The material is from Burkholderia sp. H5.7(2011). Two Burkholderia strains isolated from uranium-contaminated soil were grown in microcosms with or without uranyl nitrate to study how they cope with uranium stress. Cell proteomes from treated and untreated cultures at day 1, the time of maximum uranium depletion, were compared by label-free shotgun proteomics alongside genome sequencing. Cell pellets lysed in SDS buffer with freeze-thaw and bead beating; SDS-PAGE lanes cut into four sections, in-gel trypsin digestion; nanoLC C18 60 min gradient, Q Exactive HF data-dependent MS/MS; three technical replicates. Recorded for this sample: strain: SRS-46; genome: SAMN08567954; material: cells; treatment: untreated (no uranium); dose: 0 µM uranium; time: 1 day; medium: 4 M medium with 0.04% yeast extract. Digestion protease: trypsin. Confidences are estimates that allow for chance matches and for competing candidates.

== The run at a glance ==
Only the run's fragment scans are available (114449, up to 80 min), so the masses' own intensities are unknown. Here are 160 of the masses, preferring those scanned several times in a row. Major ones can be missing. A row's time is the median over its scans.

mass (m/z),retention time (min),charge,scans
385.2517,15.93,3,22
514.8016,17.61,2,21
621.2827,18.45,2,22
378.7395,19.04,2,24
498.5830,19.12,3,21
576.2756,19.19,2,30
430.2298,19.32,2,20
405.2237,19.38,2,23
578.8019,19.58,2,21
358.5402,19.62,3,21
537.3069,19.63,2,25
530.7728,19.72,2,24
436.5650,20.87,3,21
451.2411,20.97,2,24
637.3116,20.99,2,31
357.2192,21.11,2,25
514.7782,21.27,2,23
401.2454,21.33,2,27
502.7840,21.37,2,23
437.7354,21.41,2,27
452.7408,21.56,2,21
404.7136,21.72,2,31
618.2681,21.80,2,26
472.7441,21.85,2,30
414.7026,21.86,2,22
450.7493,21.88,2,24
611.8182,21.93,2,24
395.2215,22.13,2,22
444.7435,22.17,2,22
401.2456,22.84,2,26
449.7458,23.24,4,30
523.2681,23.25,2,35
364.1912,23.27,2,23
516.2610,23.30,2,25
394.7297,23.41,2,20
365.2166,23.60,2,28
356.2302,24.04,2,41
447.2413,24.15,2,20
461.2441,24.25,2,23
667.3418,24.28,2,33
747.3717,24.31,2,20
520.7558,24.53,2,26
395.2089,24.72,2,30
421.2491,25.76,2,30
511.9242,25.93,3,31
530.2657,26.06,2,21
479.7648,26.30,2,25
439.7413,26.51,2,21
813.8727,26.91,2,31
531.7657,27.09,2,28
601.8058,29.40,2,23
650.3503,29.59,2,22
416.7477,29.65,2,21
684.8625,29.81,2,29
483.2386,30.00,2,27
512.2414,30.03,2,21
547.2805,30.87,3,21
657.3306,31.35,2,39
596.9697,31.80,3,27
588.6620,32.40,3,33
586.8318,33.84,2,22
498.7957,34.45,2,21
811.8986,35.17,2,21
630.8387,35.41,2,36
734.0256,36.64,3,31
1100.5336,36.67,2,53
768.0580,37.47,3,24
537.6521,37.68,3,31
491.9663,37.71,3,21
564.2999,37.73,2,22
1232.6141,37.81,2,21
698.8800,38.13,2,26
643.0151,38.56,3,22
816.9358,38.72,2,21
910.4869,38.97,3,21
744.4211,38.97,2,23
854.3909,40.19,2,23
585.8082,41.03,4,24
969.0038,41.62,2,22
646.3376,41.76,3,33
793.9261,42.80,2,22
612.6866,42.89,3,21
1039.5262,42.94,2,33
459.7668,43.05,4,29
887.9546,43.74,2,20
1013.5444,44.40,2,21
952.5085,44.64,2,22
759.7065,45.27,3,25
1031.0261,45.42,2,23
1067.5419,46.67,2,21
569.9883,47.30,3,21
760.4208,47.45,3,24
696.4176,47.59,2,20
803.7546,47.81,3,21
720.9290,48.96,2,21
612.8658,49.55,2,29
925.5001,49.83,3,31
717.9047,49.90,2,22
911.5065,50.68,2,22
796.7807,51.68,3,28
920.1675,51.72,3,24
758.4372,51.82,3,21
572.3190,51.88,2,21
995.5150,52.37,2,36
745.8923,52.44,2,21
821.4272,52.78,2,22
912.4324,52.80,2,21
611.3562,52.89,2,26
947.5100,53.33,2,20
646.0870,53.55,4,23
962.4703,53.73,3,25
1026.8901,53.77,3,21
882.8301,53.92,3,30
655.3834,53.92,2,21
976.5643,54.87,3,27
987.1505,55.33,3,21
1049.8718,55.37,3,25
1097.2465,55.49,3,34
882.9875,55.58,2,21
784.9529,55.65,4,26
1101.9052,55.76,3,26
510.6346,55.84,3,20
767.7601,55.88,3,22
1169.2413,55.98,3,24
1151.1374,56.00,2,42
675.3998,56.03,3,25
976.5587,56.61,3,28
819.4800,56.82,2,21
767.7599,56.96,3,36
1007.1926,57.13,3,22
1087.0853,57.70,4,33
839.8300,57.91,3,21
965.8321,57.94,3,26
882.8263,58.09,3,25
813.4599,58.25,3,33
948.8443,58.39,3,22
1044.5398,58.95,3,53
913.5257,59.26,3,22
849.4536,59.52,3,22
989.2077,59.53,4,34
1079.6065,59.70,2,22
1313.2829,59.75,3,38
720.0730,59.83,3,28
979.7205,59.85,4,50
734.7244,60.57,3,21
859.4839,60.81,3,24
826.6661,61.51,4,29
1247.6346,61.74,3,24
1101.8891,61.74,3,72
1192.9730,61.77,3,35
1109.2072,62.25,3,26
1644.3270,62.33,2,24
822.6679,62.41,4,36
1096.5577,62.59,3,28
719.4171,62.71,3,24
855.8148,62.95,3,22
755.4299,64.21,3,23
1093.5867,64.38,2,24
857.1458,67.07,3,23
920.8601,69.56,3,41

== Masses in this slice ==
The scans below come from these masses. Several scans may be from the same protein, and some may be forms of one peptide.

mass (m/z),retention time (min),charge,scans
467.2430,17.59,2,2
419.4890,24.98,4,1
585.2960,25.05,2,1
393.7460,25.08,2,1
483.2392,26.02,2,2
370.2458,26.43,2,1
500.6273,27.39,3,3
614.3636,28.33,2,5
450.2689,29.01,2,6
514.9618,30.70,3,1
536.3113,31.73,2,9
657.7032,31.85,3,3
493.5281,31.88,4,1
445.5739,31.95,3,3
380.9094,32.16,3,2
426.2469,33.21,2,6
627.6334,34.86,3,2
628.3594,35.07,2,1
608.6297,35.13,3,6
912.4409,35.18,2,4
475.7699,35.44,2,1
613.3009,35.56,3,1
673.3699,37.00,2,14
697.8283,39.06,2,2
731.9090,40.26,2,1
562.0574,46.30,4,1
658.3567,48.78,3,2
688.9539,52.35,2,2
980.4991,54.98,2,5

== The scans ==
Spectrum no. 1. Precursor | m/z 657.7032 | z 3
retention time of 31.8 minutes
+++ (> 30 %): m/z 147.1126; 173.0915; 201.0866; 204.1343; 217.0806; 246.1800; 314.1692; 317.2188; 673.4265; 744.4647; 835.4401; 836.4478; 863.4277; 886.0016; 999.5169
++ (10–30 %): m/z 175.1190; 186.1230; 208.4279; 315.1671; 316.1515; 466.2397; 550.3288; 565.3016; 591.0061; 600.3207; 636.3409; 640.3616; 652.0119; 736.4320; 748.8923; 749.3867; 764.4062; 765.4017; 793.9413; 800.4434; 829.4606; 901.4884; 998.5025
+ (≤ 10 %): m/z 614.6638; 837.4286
Rank 1: AELADKSGKGGNVAAATLIGK
Assignment confidence: 0.90
Other contenders: -
Peaks accounted for:
y1	147.11
a2	173.09
y2-H2O	186.12
b2	201.09
y2	204.13
b3	314.17
internal ADK	315.17
y3	317.22
y19^3+	591.01
y7	673.43
y16^2+	736.43
y8	744.46
y17^2+	793.94
y18^2+	829.46
y19^2+	886.00
Further peaks fit a co-eluting peptide: TDVYAQAVYQR (2+), giving y1 175.12, b2 217.08, b3 316.15, y3 466.24, y5 636.34, y6 764.41, y7 835.44, y8 998.50

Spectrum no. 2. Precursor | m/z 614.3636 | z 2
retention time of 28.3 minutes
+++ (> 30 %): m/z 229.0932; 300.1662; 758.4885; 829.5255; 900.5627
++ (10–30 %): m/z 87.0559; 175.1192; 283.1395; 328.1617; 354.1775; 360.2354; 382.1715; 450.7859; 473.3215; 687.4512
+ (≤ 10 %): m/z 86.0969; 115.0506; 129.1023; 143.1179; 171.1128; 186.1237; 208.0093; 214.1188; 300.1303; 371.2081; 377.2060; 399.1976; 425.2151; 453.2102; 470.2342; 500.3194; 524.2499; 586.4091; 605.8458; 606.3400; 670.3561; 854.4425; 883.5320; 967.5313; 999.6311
Rank 1: GGNVAAATLIGKR
Assignment confidence: 0.99
Other contenders: -
Peaks accounted for:
immonium L/I	86.10
a2	87.06
b2	115.05
internal VA-CO	143.12
internal VA	171.11
y1	175.12
internal GK	186.12
internal NV	214.12
b3	229.09
a4	300.17
b4	328.16
y3	360.24
b5-NH3	382.17
b5	399.20
y9^2+	450.79
b6-NH3	453.21
b6	470.23
y4	473.32
y10^2+	500.32
b7-NH3	524.25
y5	586.41
prec-NH3^2+	605.85
y6	687.45
y7	758.49
y8	829.53
y9-NH3	883.53
y9	900.56
y10	999.63

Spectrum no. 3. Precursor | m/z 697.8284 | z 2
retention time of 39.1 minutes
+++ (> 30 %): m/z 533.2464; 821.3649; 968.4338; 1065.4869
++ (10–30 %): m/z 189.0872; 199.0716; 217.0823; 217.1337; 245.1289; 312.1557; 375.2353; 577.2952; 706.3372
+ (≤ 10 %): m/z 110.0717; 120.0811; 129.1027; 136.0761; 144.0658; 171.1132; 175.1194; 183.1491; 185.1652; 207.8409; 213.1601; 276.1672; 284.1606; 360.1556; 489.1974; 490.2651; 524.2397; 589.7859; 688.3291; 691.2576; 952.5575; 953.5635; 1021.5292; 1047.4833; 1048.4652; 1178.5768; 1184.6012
Rank 1: DTLPFDESDVTR
Assignment confidence: 0.99
Other contenders: -
Peaks accounted for:
immonium F	120.08
y1	175.12
a2	189.09
b2-H2O	199.07
b2	217.08
internal PF-CO	217.13
internal PF	245.13
y2	276.17
b3-H2O	312.16
internal PFD	360.16
y3	375.24
internal PFDE	489.20
y4	490.27
y9-H2O^2+	524.24
y9^2+	533.25
y5	577.30
y10^2+	589.79
y6-H2O	688.33
internal PFDESD	691.26
y6	706.34
y7	821.36
y8	968.43
y9-H2O	1047.48
y9-NH3	1048.47
y9	1065.49
y10	1178.58

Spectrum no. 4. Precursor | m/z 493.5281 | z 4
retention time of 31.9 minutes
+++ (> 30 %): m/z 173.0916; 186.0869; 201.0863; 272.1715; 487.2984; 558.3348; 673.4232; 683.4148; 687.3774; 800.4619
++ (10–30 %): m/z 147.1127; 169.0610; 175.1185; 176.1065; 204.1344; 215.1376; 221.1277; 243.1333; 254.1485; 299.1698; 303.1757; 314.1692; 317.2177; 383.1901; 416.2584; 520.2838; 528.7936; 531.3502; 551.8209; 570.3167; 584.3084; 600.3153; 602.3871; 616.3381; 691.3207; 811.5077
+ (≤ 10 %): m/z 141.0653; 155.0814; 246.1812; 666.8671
The same neutral mass as scan 1, in a different charge state and at about the same time. The peaks in common include scan 1's b2, b3, y1, y2, y3 and y7.
Rank 1: AELADKSGKGGNVAAATLIGK
Assignment confidence: 0.90
Other contenders: -
Peaks accounted for:
y1	147.11
a2	173.09
b2	201.09
y2	204.13
b3	314.17
y3	317.22
y5	531.35
y6	602.39
y7	673.42

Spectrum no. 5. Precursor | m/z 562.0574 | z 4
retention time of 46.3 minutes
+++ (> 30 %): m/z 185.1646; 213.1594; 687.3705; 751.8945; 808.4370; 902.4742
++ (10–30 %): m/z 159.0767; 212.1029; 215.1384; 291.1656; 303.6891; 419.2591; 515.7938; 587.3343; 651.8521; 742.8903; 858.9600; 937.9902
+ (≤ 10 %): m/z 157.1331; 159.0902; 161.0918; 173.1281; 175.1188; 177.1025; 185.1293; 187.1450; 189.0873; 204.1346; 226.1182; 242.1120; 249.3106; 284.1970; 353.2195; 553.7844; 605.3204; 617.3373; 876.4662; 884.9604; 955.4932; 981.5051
Rank 1: VLASASTLEAEVRAELADKSGK
Assignment confidence: 0.99
Other contenders: -
Peaks accounted for:
internal LA-CO	157.13
internal AS	159.08
internal ST-CO	161.09
internal LA	185.13
a2	185.16
internal TL-CO	187.15
internal ST	189.09
y2	204.13
b2	213.16
internal TL	215.14
b3	284.20
y3	291.17
b4-H2O	353.22
y4	419.26
y11^2+	587.33
y6	605.32
y12^2+	651.85
y13^2+	687.37
y14-H2O^2+	742.89
y14^2+	751.89
y15^2+	808.44
y16^2+	858.96
y17^2+	902.47
y18^2+	937.99
y19^2+	981.51

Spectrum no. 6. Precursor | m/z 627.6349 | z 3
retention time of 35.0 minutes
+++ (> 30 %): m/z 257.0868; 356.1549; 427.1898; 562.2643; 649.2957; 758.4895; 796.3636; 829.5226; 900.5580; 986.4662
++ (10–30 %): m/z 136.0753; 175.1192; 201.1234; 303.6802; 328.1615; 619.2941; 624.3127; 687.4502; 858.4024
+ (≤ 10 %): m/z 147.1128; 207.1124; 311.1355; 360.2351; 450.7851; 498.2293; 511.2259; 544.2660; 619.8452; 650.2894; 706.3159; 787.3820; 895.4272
Rank 1: [Carbamidomethyl]-TNTHIYAQVFSPC[Carbamidomethyl]GTK
Assignment confidence: 0.50
Other contenders: TNTH[Carbamidomethyl]IYAQVFSPC[Carbamidomethyl]GTK - 0.20
Same sequence; the site is what is uncertain.
Peaks accounted for (top candidate):
immonium Y	136.08
y1	147.11
b3-H2O	356.15
b4	511.23
y5	562.26
b5	624.31
y6	649.30
b6	787.38
y7	796.36
b7	858.40
y8	895.43
b8	986.47

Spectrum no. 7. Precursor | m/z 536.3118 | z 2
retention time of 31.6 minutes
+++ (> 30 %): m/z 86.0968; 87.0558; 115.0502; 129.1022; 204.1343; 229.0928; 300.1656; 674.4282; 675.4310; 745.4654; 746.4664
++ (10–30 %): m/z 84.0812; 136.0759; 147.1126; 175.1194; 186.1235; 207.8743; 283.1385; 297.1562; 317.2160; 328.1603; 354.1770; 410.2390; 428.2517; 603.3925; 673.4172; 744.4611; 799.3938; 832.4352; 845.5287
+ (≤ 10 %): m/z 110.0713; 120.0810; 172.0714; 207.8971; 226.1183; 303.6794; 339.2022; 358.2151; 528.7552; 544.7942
Compared with scan 2, this peptide measures about 156.10 Da lighter. Recurring here: that scan's b2, b3 and b4. Moved by the same mass: scan 2's y3 to 204.13 (y2 here), y4 to 317.22 (y3 here), y8 to 673.42 (y7 here), y9 to 744.46 (y8 here).
Rank 1: GGNVAAATLIGK
Assignment confidence: 0.99
Other contenders: -
Peaks accounted for:
immonium K-NH3	84.08
immonium L/I	86.10
a2	87.06
b2	115.05
y1-H2O	129.10
y1	147.11
y2-H2O	186.12
y2	204.13
b3	229.09
a4	300.17
y3	317.22
b4	328.16
y7	673.42
y8	744.46

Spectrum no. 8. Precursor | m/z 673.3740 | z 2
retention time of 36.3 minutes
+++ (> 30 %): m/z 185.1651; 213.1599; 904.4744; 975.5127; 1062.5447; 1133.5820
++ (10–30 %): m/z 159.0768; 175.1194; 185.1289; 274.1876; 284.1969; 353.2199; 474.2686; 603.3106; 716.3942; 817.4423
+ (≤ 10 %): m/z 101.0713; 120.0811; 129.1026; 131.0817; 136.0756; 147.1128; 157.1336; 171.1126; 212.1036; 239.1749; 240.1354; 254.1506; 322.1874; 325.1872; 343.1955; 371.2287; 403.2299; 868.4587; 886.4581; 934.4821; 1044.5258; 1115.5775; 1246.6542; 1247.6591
Rank 1: VLASASTLEAEVR
Assignment confidence: 0.99
Other contenders: -
Peaks accounted for:
internal AS-CO	131.08
internal LA-CO	157.13
internal AS	159.08
y1	175.12
internal LA	185.13
a2	185.17
b2	213.16
y2	274.19
b3	284.20
internal LASA	343.20
b4-H2O	353.22
b4	371.23
y3	403.23
y4	474.27
y5	603.31
y6	716.39
y7	817.44
y8-H2O	886.46
y8	904.47
y9	975.51
y10-H2O	1044.53
y10	1062.54
y11-H2O	1115.58
y11	1133.58
y12	1246.65
y12 isotope	1247.66

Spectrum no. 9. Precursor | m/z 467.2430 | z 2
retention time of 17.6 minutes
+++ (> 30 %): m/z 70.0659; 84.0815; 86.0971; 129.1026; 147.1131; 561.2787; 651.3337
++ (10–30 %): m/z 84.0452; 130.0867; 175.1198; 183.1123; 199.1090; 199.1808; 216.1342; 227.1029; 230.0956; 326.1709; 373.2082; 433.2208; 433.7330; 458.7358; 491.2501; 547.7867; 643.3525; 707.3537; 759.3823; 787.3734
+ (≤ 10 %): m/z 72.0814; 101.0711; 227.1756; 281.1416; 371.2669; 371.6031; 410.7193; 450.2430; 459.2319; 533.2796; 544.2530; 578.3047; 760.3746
Rank 1: unknown

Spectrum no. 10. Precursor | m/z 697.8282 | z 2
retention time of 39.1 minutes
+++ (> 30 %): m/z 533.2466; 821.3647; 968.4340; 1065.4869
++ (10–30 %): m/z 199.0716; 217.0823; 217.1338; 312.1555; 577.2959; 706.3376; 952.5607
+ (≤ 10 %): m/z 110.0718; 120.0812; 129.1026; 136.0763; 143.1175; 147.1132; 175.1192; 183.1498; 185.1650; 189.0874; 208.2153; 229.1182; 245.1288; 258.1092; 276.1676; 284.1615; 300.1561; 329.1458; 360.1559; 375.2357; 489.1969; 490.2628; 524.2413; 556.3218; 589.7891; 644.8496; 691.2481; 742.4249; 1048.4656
The same precursor as scan 3 and at about the same time. The peaks in common include that scan's y4, y5, y6, y7, y8, y9, y9^2+ and y10^2+.
Rank 1: DTLPFDESDVTR
Assignment confidence: 0.99
Other contenders: -
Peaks accounted for:
immonium F	120.08
y1	175.12
a2	189.09
b2-H2O	199.07
b2	217.08
internal PF-CO	217.13
internal PF	245.13
y2	276.17
b3-H2O	312.16
internal PFD	360.16
y3	375.24
internal PFDE	489.20
y4	490.26
y9-H2O^2+	524.24
y9^2+	533.25
y5	577.30
y10^2+	589.79
y6	706.34
y7	821.36
y8	968.43
y9-NH3	1048.47
y9	1065.49

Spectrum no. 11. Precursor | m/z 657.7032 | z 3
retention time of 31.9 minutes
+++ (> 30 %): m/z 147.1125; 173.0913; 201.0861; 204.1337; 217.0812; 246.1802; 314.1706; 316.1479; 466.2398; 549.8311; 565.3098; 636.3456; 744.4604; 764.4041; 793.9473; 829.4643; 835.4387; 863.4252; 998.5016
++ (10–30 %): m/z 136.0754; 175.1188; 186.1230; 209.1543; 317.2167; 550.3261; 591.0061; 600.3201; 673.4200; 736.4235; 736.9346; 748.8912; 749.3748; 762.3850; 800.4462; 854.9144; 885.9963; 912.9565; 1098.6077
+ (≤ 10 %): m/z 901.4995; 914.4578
The same precursor as scan 1 and at about the same time. Recurring here: that scan's y3, y7, y8, y16^2+, y17^2+, y18^2+, y19^2+ and y19^3+.
Rank 1: AELADKSGKGGNVAAATLIGK
Assignment confidence: 0.90
Other contenders: -
Peaks accounted for:
y1	147.11
a2	173.09
y2-H2O	186.12
b2	201.09
y2	204.13
b3	314.17
y3	317.22
y19^3+	591.01
y7	673.42
y16^2+	736.42
y8	744.46
b17-H2O^2+	762.39
y17^2+	793.95
y18^2+	829.46
y19^2+	886.00
Further peaks fit a co-eluting peptide: TDVYAQAVYQR (2+), giving y1 175.12, b2 217.08, b3 316.15, y3 466.24, y4 565.31, y5 636.35, y6 764.40, y7 835.44, y8 998.50

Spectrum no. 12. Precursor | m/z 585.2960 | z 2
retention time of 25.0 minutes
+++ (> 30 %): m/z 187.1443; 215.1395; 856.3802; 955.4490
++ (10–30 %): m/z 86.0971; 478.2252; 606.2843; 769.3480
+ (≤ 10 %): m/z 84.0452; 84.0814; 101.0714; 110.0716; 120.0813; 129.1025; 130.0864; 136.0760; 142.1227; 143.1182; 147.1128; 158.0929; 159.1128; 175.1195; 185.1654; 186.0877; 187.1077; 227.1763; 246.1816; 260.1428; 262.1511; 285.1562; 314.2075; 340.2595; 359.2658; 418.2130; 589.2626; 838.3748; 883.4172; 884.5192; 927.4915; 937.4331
Rank 1: TIVSYQSESR
Assignment confidence: 0.99
Other contenders: -
Peaks accounted for:
immonium E-H2O	84.05
immonium L/I	86.10
immonium Q	101.07
immonium Y	136.08
y1-NH3	158.09
internal VS-CO	159.11
y1	175.12
internal VS	187.11
a2	187.14
b2	215.14
y2	262.15
b3	314.21
y4	478.23
y5-NH3	589.26
y5	606.28
y6	769.35
y7-H2O	838.37
y7	856.38
y8-H2O	937.43
y8	955.45

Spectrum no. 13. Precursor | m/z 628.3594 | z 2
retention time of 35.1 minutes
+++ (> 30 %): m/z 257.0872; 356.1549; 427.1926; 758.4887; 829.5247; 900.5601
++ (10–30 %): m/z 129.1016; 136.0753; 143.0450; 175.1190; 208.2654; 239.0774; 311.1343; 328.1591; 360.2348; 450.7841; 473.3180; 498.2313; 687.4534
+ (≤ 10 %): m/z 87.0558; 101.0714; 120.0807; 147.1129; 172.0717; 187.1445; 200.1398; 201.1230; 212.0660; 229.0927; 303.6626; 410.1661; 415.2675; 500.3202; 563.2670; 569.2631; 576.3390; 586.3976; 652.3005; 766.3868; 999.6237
Relative to scan 2, this peptide measures about 27.99 Da heavier. Shared peaks include scan 2's y5, y6, y7, y8, y9, y9^2+, y10 and y10^2+. Moved by the same mass: that scan's b2 to 143.05, b3 to 257.09, b4 to 356.15, b5 to 427.19, b6 to 498.23.
Rank 1: [Formyl]-GGNVAAATLIGKR
Assignment confidence: 0.90
Other contenders: -
Peaks accounted for:
immonium N	87.06
b2	143.05
internal GN	172.07
y1	175.12
a3	229.09
b3-H2O	239.08
b3	257.09
a4	328.16
b4	356.15
y3	360.23
b5-NH3	410.17
y8^2+	415.27
b5	427.19
y9^2+	450.78
y4	473.32
b6	498.23
y10^2+	500.32
b7	569.26
y5	586.40
b8-H2O	652.30
y6	687.45
y7	758.49
y8	829.52
y9	900.56
y10	999.62

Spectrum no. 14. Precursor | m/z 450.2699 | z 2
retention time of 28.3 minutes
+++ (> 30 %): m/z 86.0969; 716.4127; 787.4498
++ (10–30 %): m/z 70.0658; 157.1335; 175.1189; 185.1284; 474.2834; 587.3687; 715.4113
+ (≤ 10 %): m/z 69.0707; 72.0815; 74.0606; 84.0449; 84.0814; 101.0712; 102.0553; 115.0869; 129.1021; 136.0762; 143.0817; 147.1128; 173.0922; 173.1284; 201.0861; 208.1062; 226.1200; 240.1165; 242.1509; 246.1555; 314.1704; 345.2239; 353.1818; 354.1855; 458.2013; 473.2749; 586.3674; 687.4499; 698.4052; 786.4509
Rank 1: IAELQVAR
Assignment confidence: 0.99
Other contenders: -
Peaks accounted for:
immonium V	72.08
immonium E-H2O	84.04
immonium L/I	86.10
immonium Q	101.07
immonium E	102.06
a2	157.13
internal AE-CO	173.09
y1	175.12
b2	185.13
internal AE	201.09
internal LQ	242.15
y2	246.16
b3	314.17
y3	345.22
y5	586.37
y6	715.41
y7	786.45

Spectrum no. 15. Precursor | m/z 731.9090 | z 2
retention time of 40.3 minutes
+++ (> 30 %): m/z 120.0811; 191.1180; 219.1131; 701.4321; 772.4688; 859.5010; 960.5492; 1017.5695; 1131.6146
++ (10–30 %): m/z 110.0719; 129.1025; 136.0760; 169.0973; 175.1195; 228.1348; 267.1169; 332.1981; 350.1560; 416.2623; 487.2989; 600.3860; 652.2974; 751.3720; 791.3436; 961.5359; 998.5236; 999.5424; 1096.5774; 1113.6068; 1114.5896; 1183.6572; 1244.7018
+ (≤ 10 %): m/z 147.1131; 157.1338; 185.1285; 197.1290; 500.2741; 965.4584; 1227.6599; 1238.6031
Rank 1: AFINGTSATLAQLR
Assignment confidence: 0.99
Other contenders: -
Peaks accounted for:
immonium F	120.08
internal LA-CO	157.13
y1	175.12
internal LA	185.13
a2	191.12
b2	219.11
internal IN	228.13
b3	332.20
y3	416.26
y4	487.30
y5	600.39
y6	701.43
y7	772.47
y8	859.50
y9	960.55
y10	1017.57
y11-H2O	1113.61
y11-NH3	1114.59
y11	1131.61
y12	1244.70

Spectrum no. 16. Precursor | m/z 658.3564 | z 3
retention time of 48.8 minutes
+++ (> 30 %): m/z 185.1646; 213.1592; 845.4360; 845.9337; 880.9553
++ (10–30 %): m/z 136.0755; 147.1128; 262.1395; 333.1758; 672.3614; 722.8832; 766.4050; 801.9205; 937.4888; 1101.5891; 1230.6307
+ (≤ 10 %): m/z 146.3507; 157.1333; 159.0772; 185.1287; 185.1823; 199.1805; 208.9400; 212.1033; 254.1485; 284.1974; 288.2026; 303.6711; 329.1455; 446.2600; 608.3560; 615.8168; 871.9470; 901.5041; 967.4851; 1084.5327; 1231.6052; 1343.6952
Relative to scan 5, the neutral mass is about 272.15 Da lighter. Recurring here: scan 5's b2 and b3. Moved by the same mass, divided by the ion's charge: that scan's y6 to 333.18 (y3 here), y14^2+ to 615.82 (y11^2+ here), y15^2+ to 672.36 (y12^2+ here), y16^2+ to 722.88 (y13^2+ here), y17^2+ to 766.41 (y14^2+ here).
Rank 1: VLASASTLEAEVRAELADK
Assignment confidence: 0.99
Other contenders: -
Peaks accounted for:
y1	147.11
internal LA-CO	157.13
internal AS	159.08
internal LA	185.13
a2	185.16
b2	213.16
y2	262.14
b3	284.20
y3	333.18
y4	446.26
y11^2+	615.82
y12^2+	672.36
y13^2+	722.88
y14^2+	766.41
y15^2+	801.92
y16^2+	845.44
y16^2+ isotope	845.93
y17-H2O^2+	871.95
y17^2+	880.96
y8	901.50
y18^2+	937.49
y10	1101.59
y11	1230.63

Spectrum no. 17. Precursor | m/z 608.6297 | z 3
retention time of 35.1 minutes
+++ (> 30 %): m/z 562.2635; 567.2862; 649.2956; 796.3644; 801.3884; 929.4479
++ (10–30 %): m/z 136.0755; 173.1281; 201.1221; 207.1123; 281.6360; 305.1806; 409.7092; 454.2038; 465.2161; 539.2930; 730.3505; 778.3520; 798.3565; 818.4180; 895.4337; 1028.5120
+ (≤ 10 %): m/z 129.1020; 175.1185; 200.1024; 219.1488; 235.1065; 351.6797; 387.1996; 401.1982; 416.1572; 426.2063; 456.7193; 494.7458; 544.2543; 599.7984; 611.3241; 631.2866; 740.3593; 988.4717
Rank 1: TNTHIYAQVFSPC[Carbamidomethyl]GTK
Assignment confidence: 0.99
Other contenders: -
Peaks accounted for:
y1-H2O	129.10
immonium Y	136.08
internal AQ	200.10
internal YA-CO	207.11
internal YA	235.11
y5^2+	281.64
y3	305.18
b7^2+	401.20
internal PC[Carbamidomethyl]GT	416.16
a4	426.21
b4	454.20
y4	465.22
a5	539.29
y5-H2O	544.25
y5	562.26
b5	567.29
y6-H2O	631.29
y6	649.30
b6	730.35
y7-H2O	778.35
y7	796.36
b7	801.39
y8	895.43
b8	929.45
b9	1028.51

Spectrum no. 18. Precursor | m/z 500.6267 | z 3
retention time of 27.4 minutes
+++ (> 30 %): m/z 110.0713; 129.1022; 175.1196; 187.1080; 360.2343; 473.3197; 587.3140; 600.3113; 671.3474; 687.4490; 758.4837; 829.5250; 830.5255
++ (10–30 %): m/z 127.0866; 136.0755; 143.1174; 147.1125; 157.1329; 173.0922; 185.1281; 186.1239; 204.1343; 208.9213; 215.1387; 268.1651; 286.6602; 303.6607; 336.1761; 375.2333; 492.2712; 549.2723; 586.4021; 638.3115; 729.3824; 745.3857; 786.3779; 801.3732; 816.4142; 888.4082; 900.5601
Against scan 2, this peptide measures about 272.15 Da heavier. The peaks in common include that scan's y1, y3, y4, y5, y6, y7, y8 and y9. Shifted by that mass: scan 2's b4 to 600.31 (b7 here), b5 to 671.35 (b8 here).
Rank 1: SGKGGNVAAATLIGKR
Assignment confidence: 0.99
Other contenders: -
Peaks accounted for:
internal AT	173.09
y1	175.12
internal GK	186.12
internal TL	215.14
b8^2+	336.18
y3	360.23
y4	473.32
y5	586.40
b7	600.31
b8	671.35
y6	687.45
y7	758.48
y8	829.53
y9	900.56

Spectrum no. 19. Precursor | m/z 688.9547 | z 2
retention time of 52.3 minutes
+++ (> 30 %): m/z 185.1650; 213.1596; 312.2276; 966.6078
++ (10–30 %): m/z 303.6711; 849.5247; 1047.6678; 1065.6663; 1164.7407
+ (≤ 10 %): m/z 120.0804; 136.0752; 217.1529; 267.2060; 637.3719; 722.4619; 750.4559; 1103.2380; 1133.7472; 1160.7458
Rank 1: IVVVPGRLVNIVV
Assignment confidence: 0.90
Other contenders: -
Peaks accounted for:
a2	185.17
b2	213.16
y2	217.15
b3	312.23
internal PGRLVN	637.37
y9	966.61
b10	1047.67
y10	1065.67
b11	1160.75
y11	1164.74

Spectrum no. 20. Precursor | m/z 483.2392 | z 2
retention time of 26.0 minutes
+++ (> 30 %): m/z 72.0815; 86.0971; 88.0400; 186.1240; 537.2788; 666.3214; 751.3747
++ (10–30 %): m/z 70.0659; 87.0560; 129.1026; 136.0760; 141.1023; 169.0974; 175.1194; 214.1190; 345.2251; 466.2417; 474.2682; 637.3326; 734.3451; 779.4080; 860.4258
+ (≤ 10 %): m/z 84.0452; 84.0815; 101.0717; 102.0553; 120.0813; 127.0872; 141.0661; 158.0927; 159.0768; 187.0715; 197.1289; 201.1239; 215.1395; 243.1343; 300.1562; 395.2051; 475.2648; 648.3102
Rank 1: ADLEAAGYR
Assignment confidence: 0.99
Other contenders: -
Peaks accounted for:
immonium E-H2O	84.05
immonium L/I	86.10
immonium D	88.04
immonium E	102.06
immonium Y	136.08
y1-NH3	158.09
a2	159.08
y1	175.12
b2	187.07
b3	300.16
y3	395.21
y4	466.24
y5	537.28
y6-H2O	648.31
y6	666.32
y7	779.41

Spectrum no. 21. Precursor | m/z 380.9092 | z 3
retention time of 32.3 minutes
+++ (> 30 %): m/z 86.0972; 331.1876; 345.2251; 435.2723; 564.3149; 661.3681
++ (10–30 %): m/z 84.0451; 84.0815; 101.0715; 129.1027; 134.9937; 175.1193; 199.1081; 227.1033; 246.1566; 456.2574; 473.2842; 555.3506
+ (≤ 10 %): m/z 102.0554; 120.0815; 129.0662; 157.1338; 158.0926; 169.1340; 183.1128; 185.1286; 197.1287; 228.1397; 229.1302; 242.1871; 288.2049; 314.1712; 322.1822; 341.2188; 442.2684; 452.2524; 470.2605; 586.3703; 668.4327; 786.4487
Relative to scan 14, the neutral mass is about 241.18 Da heavier. Shared peaks include that scan's y1, y2, y3, y5 and y7. Moved by the same mass: that scan's b3 to 555.35 (b5 here).
Rank 1: IKIAELQVAR
Assignment confidence: 0.99
Other contenders: -
Peaks accounted for:
immonium E-H2O	84.05
immonium K-NH3	84.08
immonium L/I	86.10
immonium Q	101.07
immonium E	102.06
y1-NH3	158.09
b3-H2O^2+	169.13
y1	175.12
y2-NH3	229.13
b2	242.19
y2	246.16
internal IAE	314.17
internal LQV	341.22
y3	345.23
internal KIAE	442.27
y4-NH3	456.26
internal ELQV	470.26
y4	473.28
b5	555.35
y5	586.37
b6	668.43
y7	786.45

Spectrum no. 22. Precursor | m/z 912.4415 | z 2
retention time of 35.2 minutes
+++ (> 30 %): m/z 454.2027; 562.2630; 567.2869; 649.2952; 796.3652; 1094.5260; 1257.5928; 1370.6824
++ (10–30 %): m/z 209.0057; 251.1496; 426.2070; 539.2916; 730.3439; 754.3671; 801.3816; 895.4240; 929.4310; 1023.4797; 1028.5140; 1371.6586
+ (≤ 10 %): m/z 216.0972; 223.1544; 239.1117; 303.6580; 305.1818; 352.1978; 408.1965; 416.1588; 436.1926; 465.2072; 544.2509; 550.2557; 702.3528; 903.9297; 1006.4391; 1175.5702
Same neutral mass as scan 17, in a different charge state and at about the same time. Recurring here: that scan's b8, b9, y3, y4, y5, y6, y7 and y8.
Rank 1: TNTHIYAQVFSPC[Carbamidomethyl]GTK
Assignment confidence: 0.99
Other contenders: -
Peaks accounted for:
b2	216.10
internal HI-CO	223.15
internal TH	239.11
internal HI	251.15
y3	305.18
internal THI	352.20
internal PC[Carbamidomethyl]GT	416.16
a4	426.21
b4-H2O	436.19
b4	454.20
y4	465.21
a5	539.29
y5-H2O	544.25
b5-NH3	550.26
y5	562.26
b5	567.29
y6	649.30
a6	702.35
b6	730.34
y13^2+	754.37
y7	796.37
b7	801.38
y8	895.42
prec-NH3^2+	903.93
b8	929.43
y9	1023.48
b9	1028.51
y10	1094.53
b10	1175.57
y11	1257.59
y12	1370.68

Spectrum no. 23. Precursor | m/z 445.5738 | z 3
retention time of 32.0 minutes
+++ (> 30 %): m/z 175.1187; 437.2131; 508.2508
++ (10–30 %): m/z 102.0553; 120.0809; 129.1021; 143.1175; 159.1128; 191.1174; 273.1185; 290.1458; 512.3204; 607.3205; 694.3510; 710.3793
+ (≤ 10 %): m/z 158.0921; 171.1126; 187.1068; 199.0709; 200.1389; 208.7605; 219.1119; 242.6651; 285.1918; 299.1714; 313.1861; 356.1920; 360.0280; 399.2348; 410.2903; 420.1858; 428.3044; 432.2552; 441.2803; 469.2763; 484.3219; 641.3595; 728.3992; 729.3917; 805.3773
Rank 1: AKAAGIESVAFDR
Assignment confidence: 0.98
Other contenders: -
Peaks accounted for:
immonium E	102.06
immonium F	120.08
internal GI-CO	143.12
y1-NH3	158.09
internal SV-CO	159.11
internal GI	171.11
y1	175.12
internal SV	187.11
b5-H2O^2+	191.12
b2	200.14
y3^2+	219.11
y2-NH3	273.12
y2	290.15
internal AAGI	313.19
b5	399.23
y3-NH3	420.19
y3	437.21
a6	484.32
y4	508.25
b6	512.32
y5	607.32
b7	641.36
y6	694.35
b8-H2O	710.38
b8	728.40
y7-H2O	805.38

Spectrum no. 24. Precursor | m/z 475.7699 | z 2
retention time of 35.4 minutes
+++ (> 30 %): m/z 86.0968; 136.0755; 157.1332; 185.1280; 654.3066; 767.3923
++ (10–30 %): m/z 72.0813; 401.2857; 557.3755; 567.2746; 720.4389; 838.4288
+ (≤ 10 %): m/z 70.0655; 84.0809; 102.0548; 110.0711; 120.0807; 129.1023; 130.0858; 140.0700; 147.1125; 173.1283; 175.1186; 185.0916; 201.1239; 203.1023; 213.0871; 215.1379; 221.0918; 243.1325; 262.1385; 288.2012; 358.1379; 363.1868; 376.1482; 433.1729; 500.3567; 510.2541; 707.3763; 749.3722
Rank 1: ETYGVLLR
Assignment confidence: 0.99
Other contenders: -
Peaks accounted for:
immonium V	72.08
immonium L/I	86.10
a1	102.05
immonium Y	136.08
y1	175.12
a2	203.10
b2-H2O	213.09
internal YG	221.09
y2	288.20
b3-H2O	376.15
y3	401.29
b4-H2O	433.17
y4	500.36
y5	557.38
y6	720.44
Further peaks fit a co-eluting peptide: LALSGFTDK (2+), giving y1 147.11, b2 185.13, y2 262.14, y3 363.19, y4 510.25, y5 567.27, y6 654.31, y7 767.39, y8 838.43

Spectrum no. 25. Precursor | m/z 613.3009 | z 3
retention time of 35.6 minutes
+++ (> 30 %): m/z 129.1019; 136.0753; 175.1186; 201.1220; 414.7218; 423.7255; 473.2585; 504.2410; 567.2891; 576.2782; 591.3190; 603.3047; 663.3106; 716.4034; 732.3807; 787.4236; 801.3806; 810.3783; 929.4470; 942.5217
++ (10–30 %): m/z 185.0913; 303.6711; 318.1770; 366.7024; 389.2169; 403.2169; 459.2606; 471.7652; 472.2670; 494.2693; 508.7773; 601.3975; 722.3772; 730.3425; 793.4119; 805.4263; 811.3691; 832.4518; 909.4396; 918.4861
Rank 1: TNTHIYAQVFSPC[Propionamide]GTK
Assignment confidence: 0.35
Other contenders: -
Peaks accounted for:
y1-H2O	129.10
immonium Y	136.08
b5	567.29
y5	576.28
y6	663.31
b6	730.34
b7	801.38
y7	810.38
y8	909.44
b8	929.45

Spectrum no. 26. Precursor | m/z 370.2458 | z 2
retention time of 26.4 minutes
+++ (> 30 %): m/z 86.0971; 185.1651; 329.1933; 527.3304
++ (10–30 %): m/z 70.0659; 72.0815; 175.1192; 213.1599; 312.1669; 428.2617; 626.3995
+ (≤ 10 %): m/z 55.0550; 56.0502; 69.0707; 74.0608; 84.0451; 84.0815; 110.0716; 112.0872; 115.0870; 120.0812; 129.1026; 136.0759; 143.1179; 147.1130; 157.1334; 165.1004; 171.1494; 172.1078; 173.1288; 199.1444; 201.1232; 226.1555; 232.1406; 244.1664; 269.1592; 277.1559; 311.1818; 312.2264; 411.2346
Relative to scan 19, this peptide measures about 637.42 Da lighter. The peaks in common include scan 19's b2 and b3. Moved by the same mass: that scan's y9 to 329.19 (y3 here), y11 to 527.33 (y5 here).
Rank 1: IVVVPGR
Assignment confidence: 0.99
Other contenders: -
Peaks accounted for:
immonium P	70.07
immonium V	72.08
immonium L/I	86.10
immonium R-NH3	112.09
internal VV-CO	171.15
y1	175.12
a2	185.17
internal VV	199.14
b2	213.16
y2	232.14
y3-H2O	311.18
y3-NH3	312.17
b3	312.23
y3	329.19
y4-NH3	411.23
y4	428.26
y5	527.33
y6	626.40

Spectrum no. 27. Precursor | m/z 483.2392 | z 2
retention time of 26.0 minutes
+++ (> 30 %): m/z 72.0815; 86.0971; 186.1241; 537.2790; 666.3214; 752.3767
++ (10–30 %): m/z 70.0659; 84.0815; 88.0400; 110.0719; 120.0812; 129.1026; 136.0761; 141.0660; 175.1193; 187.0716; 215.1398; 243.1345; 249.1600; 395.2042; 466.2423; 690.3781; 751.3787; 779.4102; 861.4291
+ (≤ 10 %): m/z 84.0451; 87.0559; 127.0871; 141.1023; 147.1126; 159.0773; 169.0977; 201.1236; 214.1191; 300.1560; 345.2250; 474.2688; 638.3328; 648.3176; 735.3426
Same precursor as scan 20 and at about the same time. Shared peaks include that scan's b2, b3, y1, y3, y4, y5, y6 and y7.
Rank 1: ADLEAAGYR
Assignment confidence: 0.99
Other contenders: -
Peaks accounted for:
immonium E-H2O	84.05
immonium L/I	86.10
immonium D	88.04
immonium Y	136.08
a2	159.08
y1	175.12
b2	187.07
internal LE-CO	215.14
internal LE	243.13
b3	300.16
y3	395.20
y4	466.24
y5	537.28
y6-H2O	648.32
y6	666.32
y7	779.41

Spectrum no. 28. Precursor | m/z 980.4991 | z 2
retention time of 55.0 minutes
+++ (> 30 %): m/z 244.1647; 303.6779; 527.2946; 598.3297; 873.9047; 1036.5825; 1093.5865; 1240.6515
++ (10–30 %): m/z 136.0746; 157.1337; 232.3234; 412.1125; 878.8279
Rank 1: ALGYADEFGPLLDAPWPK
Assignment confidence: 0.90
Other contenders: -
Peaks accounted for:
immonium Y	136.07
a2	157.13
y2	244.16
y4	527.29
y5	598.33
y9	1036.58
y10	1093.59
y11	1240.65

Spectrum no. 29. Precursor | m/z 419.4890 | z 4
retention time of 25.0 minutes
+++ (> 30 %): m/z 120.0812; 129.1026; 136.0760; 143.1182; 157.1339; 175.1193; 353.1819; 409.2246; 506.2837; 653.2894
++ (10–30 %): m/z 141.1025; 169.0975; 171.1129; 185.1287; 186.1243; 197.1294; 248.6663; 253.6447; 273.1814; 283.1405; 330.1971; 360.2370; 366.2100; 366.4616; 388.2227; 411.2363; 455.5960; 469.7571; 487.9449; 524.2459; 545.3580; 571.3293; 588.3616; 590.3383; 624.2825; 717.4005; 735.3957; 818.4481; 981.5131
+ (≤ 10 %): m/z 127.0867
Rank 1: ALAIDAKTRGATPHPR
Assignment confidence: 0.75
Other contenders: -
Peaks accounted for:
a2	157.13
y1	175.12
b2	185.13
y4^2+	253.64
y3	409.22
y4	506.28
y7	735.40

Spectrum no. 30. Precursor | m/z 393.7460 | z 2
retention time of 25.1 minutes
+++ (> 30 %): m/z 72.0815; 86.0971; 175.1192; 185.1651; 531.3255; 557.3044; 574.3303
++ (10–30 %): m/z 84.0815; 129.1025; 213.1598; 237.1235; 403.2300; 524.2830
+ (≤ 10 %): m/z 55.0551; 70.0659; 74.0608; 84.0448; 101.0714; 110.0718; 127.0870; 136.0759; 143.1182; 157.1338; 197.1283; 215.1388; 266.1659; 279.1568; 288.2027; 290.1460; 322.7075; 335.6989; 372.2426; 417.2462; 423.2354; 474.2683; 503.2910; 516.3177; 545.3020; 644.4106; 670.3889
Rank 1: unknown

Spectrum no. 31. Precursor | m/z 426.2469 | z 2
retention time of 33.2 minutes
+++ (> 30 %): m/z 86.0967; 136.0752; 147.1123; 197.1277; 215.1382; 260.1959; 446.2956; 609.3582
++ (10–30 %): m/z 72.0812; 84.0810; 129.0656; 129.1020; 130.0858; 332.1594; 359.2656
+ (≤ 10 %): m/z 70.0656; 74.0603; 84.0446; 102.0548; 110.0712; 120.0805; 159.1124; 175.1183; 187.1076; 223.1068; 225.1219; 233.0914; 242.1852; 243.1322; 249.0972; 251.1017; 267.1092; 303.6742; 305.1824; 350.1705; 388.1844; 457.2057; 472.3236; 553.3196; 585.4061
Rank 1: EIYSVLK
Assignment confidence: 0.98
Other contenders: -
Peaks accounted for:
immonium V	72.08
immonium E-H2O	84.04
immonium K-NH3	84.08
immonium L/I	86.10
a1	102.05
y1-H2O	129.10
y1-NH3	130.09
immonium Y	136.08
y1	147.11
internal SV-CO	159.11
internal SV	187.11
a2	215.14
internal YS-CO	223.11
b2-H2O	225.12
internal YS-H2O	233.09
y2-H2O	242.19
b2	243.13
internal YS	251.10
y2	260.20
y5^2+	305.18
internal YSV-H2O	332.16
internal YSV	350.17
y3	359.27
b3-H2O	388.18
y4	446.30
y5	609.36

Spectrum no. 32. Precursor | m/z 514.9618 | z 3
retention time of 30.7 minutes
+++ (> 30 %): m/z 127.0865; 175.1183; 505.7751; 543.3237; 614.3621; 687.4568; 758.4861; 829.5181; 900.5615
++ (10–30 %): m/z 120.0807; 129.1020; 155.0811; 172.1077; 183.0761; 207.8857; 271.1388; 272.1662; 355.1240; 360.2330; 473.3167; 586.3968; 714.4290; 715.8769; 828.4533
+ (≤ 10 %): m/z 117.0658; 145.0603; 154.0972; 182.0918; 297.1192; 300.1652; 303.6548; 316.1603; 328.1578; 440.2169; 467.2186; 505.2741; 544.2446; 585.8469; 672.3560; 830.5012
Rank 1: SGKGGNVNAATLIGKR
Assignment confidence: 0.99
Other contenders: -
Peaks accounted for:
a2	117.07
b2	145.06
y3-NH3^2+	172.11
y1	175.12
internal GNV	271.14
internal GKGG	300.17
internal NVN	328.16
y3	360.23
y4	473.32
y5	586.40
y6	687.46
y7	758.49
y8	829.52

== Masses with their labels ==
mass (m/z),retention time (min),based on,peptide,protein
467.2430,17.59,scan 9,no label,-
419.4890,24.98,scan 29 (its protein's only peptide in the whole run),ALAIDAKTRGATPHPR (uncertain),"phospholipase D (A0AA40R691), if the peptide is right (rests on one peptide)"
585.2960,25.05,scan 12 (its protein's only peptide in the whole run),TIVSYQSESR,TetR family transcriptional regulator (A0A1R1JE41) (rests on one peptide)
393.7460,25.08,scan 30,no label,-
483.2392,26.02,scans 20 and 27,ADLEAAGYR,Exodeoxyribonuclease III (A0A1R1JI06)
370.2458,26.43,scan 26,IVVVPGR,leuS
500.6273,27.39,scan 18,SGKGGNVAAATLIGKR,rplR
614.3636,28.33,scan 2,GGNVAAATLIGKR,rplR
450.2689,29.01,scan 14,IAELQVAR,rplR
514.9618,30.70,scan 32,SGKGGNVNAATLIGKR,a variant or close relative of rplR
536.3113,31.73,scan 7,GGNVAAATLIGK,rplR
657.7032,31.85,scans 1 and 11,AELADKSGKGGNVAAATLIGK,rplR
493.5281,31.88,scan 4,AELADKSGKGGNVAAATLIGK,rplR
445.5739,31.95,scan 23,AKAAGIESVAFDR,rplR
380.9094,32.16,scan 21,IKIAELQVAR,rplR
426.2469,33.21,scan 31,EIYSVLK,leuS
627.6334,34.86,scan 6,[Carbamidomethyl]-TNTHIYAQVFSPC[Carbamidomethyl]GTK (only a guess),"rplR, if the peptide is right"
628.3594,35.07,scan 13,[Formyl]-GGNVAAATLIGKR,rplR
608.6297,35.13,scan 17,TNTHIYAQVFSPC[Carbamidomethyl]GTK,rplR
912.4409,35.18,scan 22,TNTHIYAQVFSPC[Carbamidomethyl]GTK,rplR
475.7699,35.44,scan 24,ETYGVLLR,leuS
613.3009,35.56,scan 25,TNTHIYAQVFSPC[Propionamide]GTK (only a guess),"rplR, if the peptide is right"
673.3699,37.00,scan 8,VLASASTLEAEVR,rplR
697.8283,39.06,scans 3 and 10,DTLPFDESDVTR,Exodeoxyribonuclease III (A0A1R1JI06)
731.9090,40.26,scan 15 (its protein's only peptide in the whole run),AFINGTSATLAQLR,DNA repair protein RecN (A0A0J5XFZ8) (rests on one peptide)
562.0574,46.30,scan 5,VLASASTLEAEVRAELADKSGK,rplR
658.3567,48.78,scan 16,VLASASTLEAEVRAELADK,rplR
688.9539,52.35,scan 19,IVVVPGRLVNIVV,leuS
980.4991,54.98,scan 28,ALGYADEFGPLLDAPWPK,leuS

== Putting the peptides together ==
- Scans 1, 2, 4, 5, 7, 8, 11, 13, 14, 16, 17, 18, 21, 22, 23 and 32: 12 peptides of Large ribosomal subunit protein uL18 (rplR, A0A105YB57, Burkholderia ubonensis) or of its close relatives. Scans 6 and 25 may belong here too.
- Scans 3, 10, 20 and 27: 2 peptides of Exodeoxyribonuclease III (BW685_04190, A0A1R1JI06, Burkholderia ubonensis). These scans cover residues 45-53 and 71-82 of its 258 residues.
- Scans 19, 24, 26, 28 and 31: 5 peptides of Leucine--tRNA ligase (leuS, A0AAE8NIJ8, Burkholderia cepacia). These scans cover residues 710-716, 754-761, 777-794 and 852-864 of its 864 residues.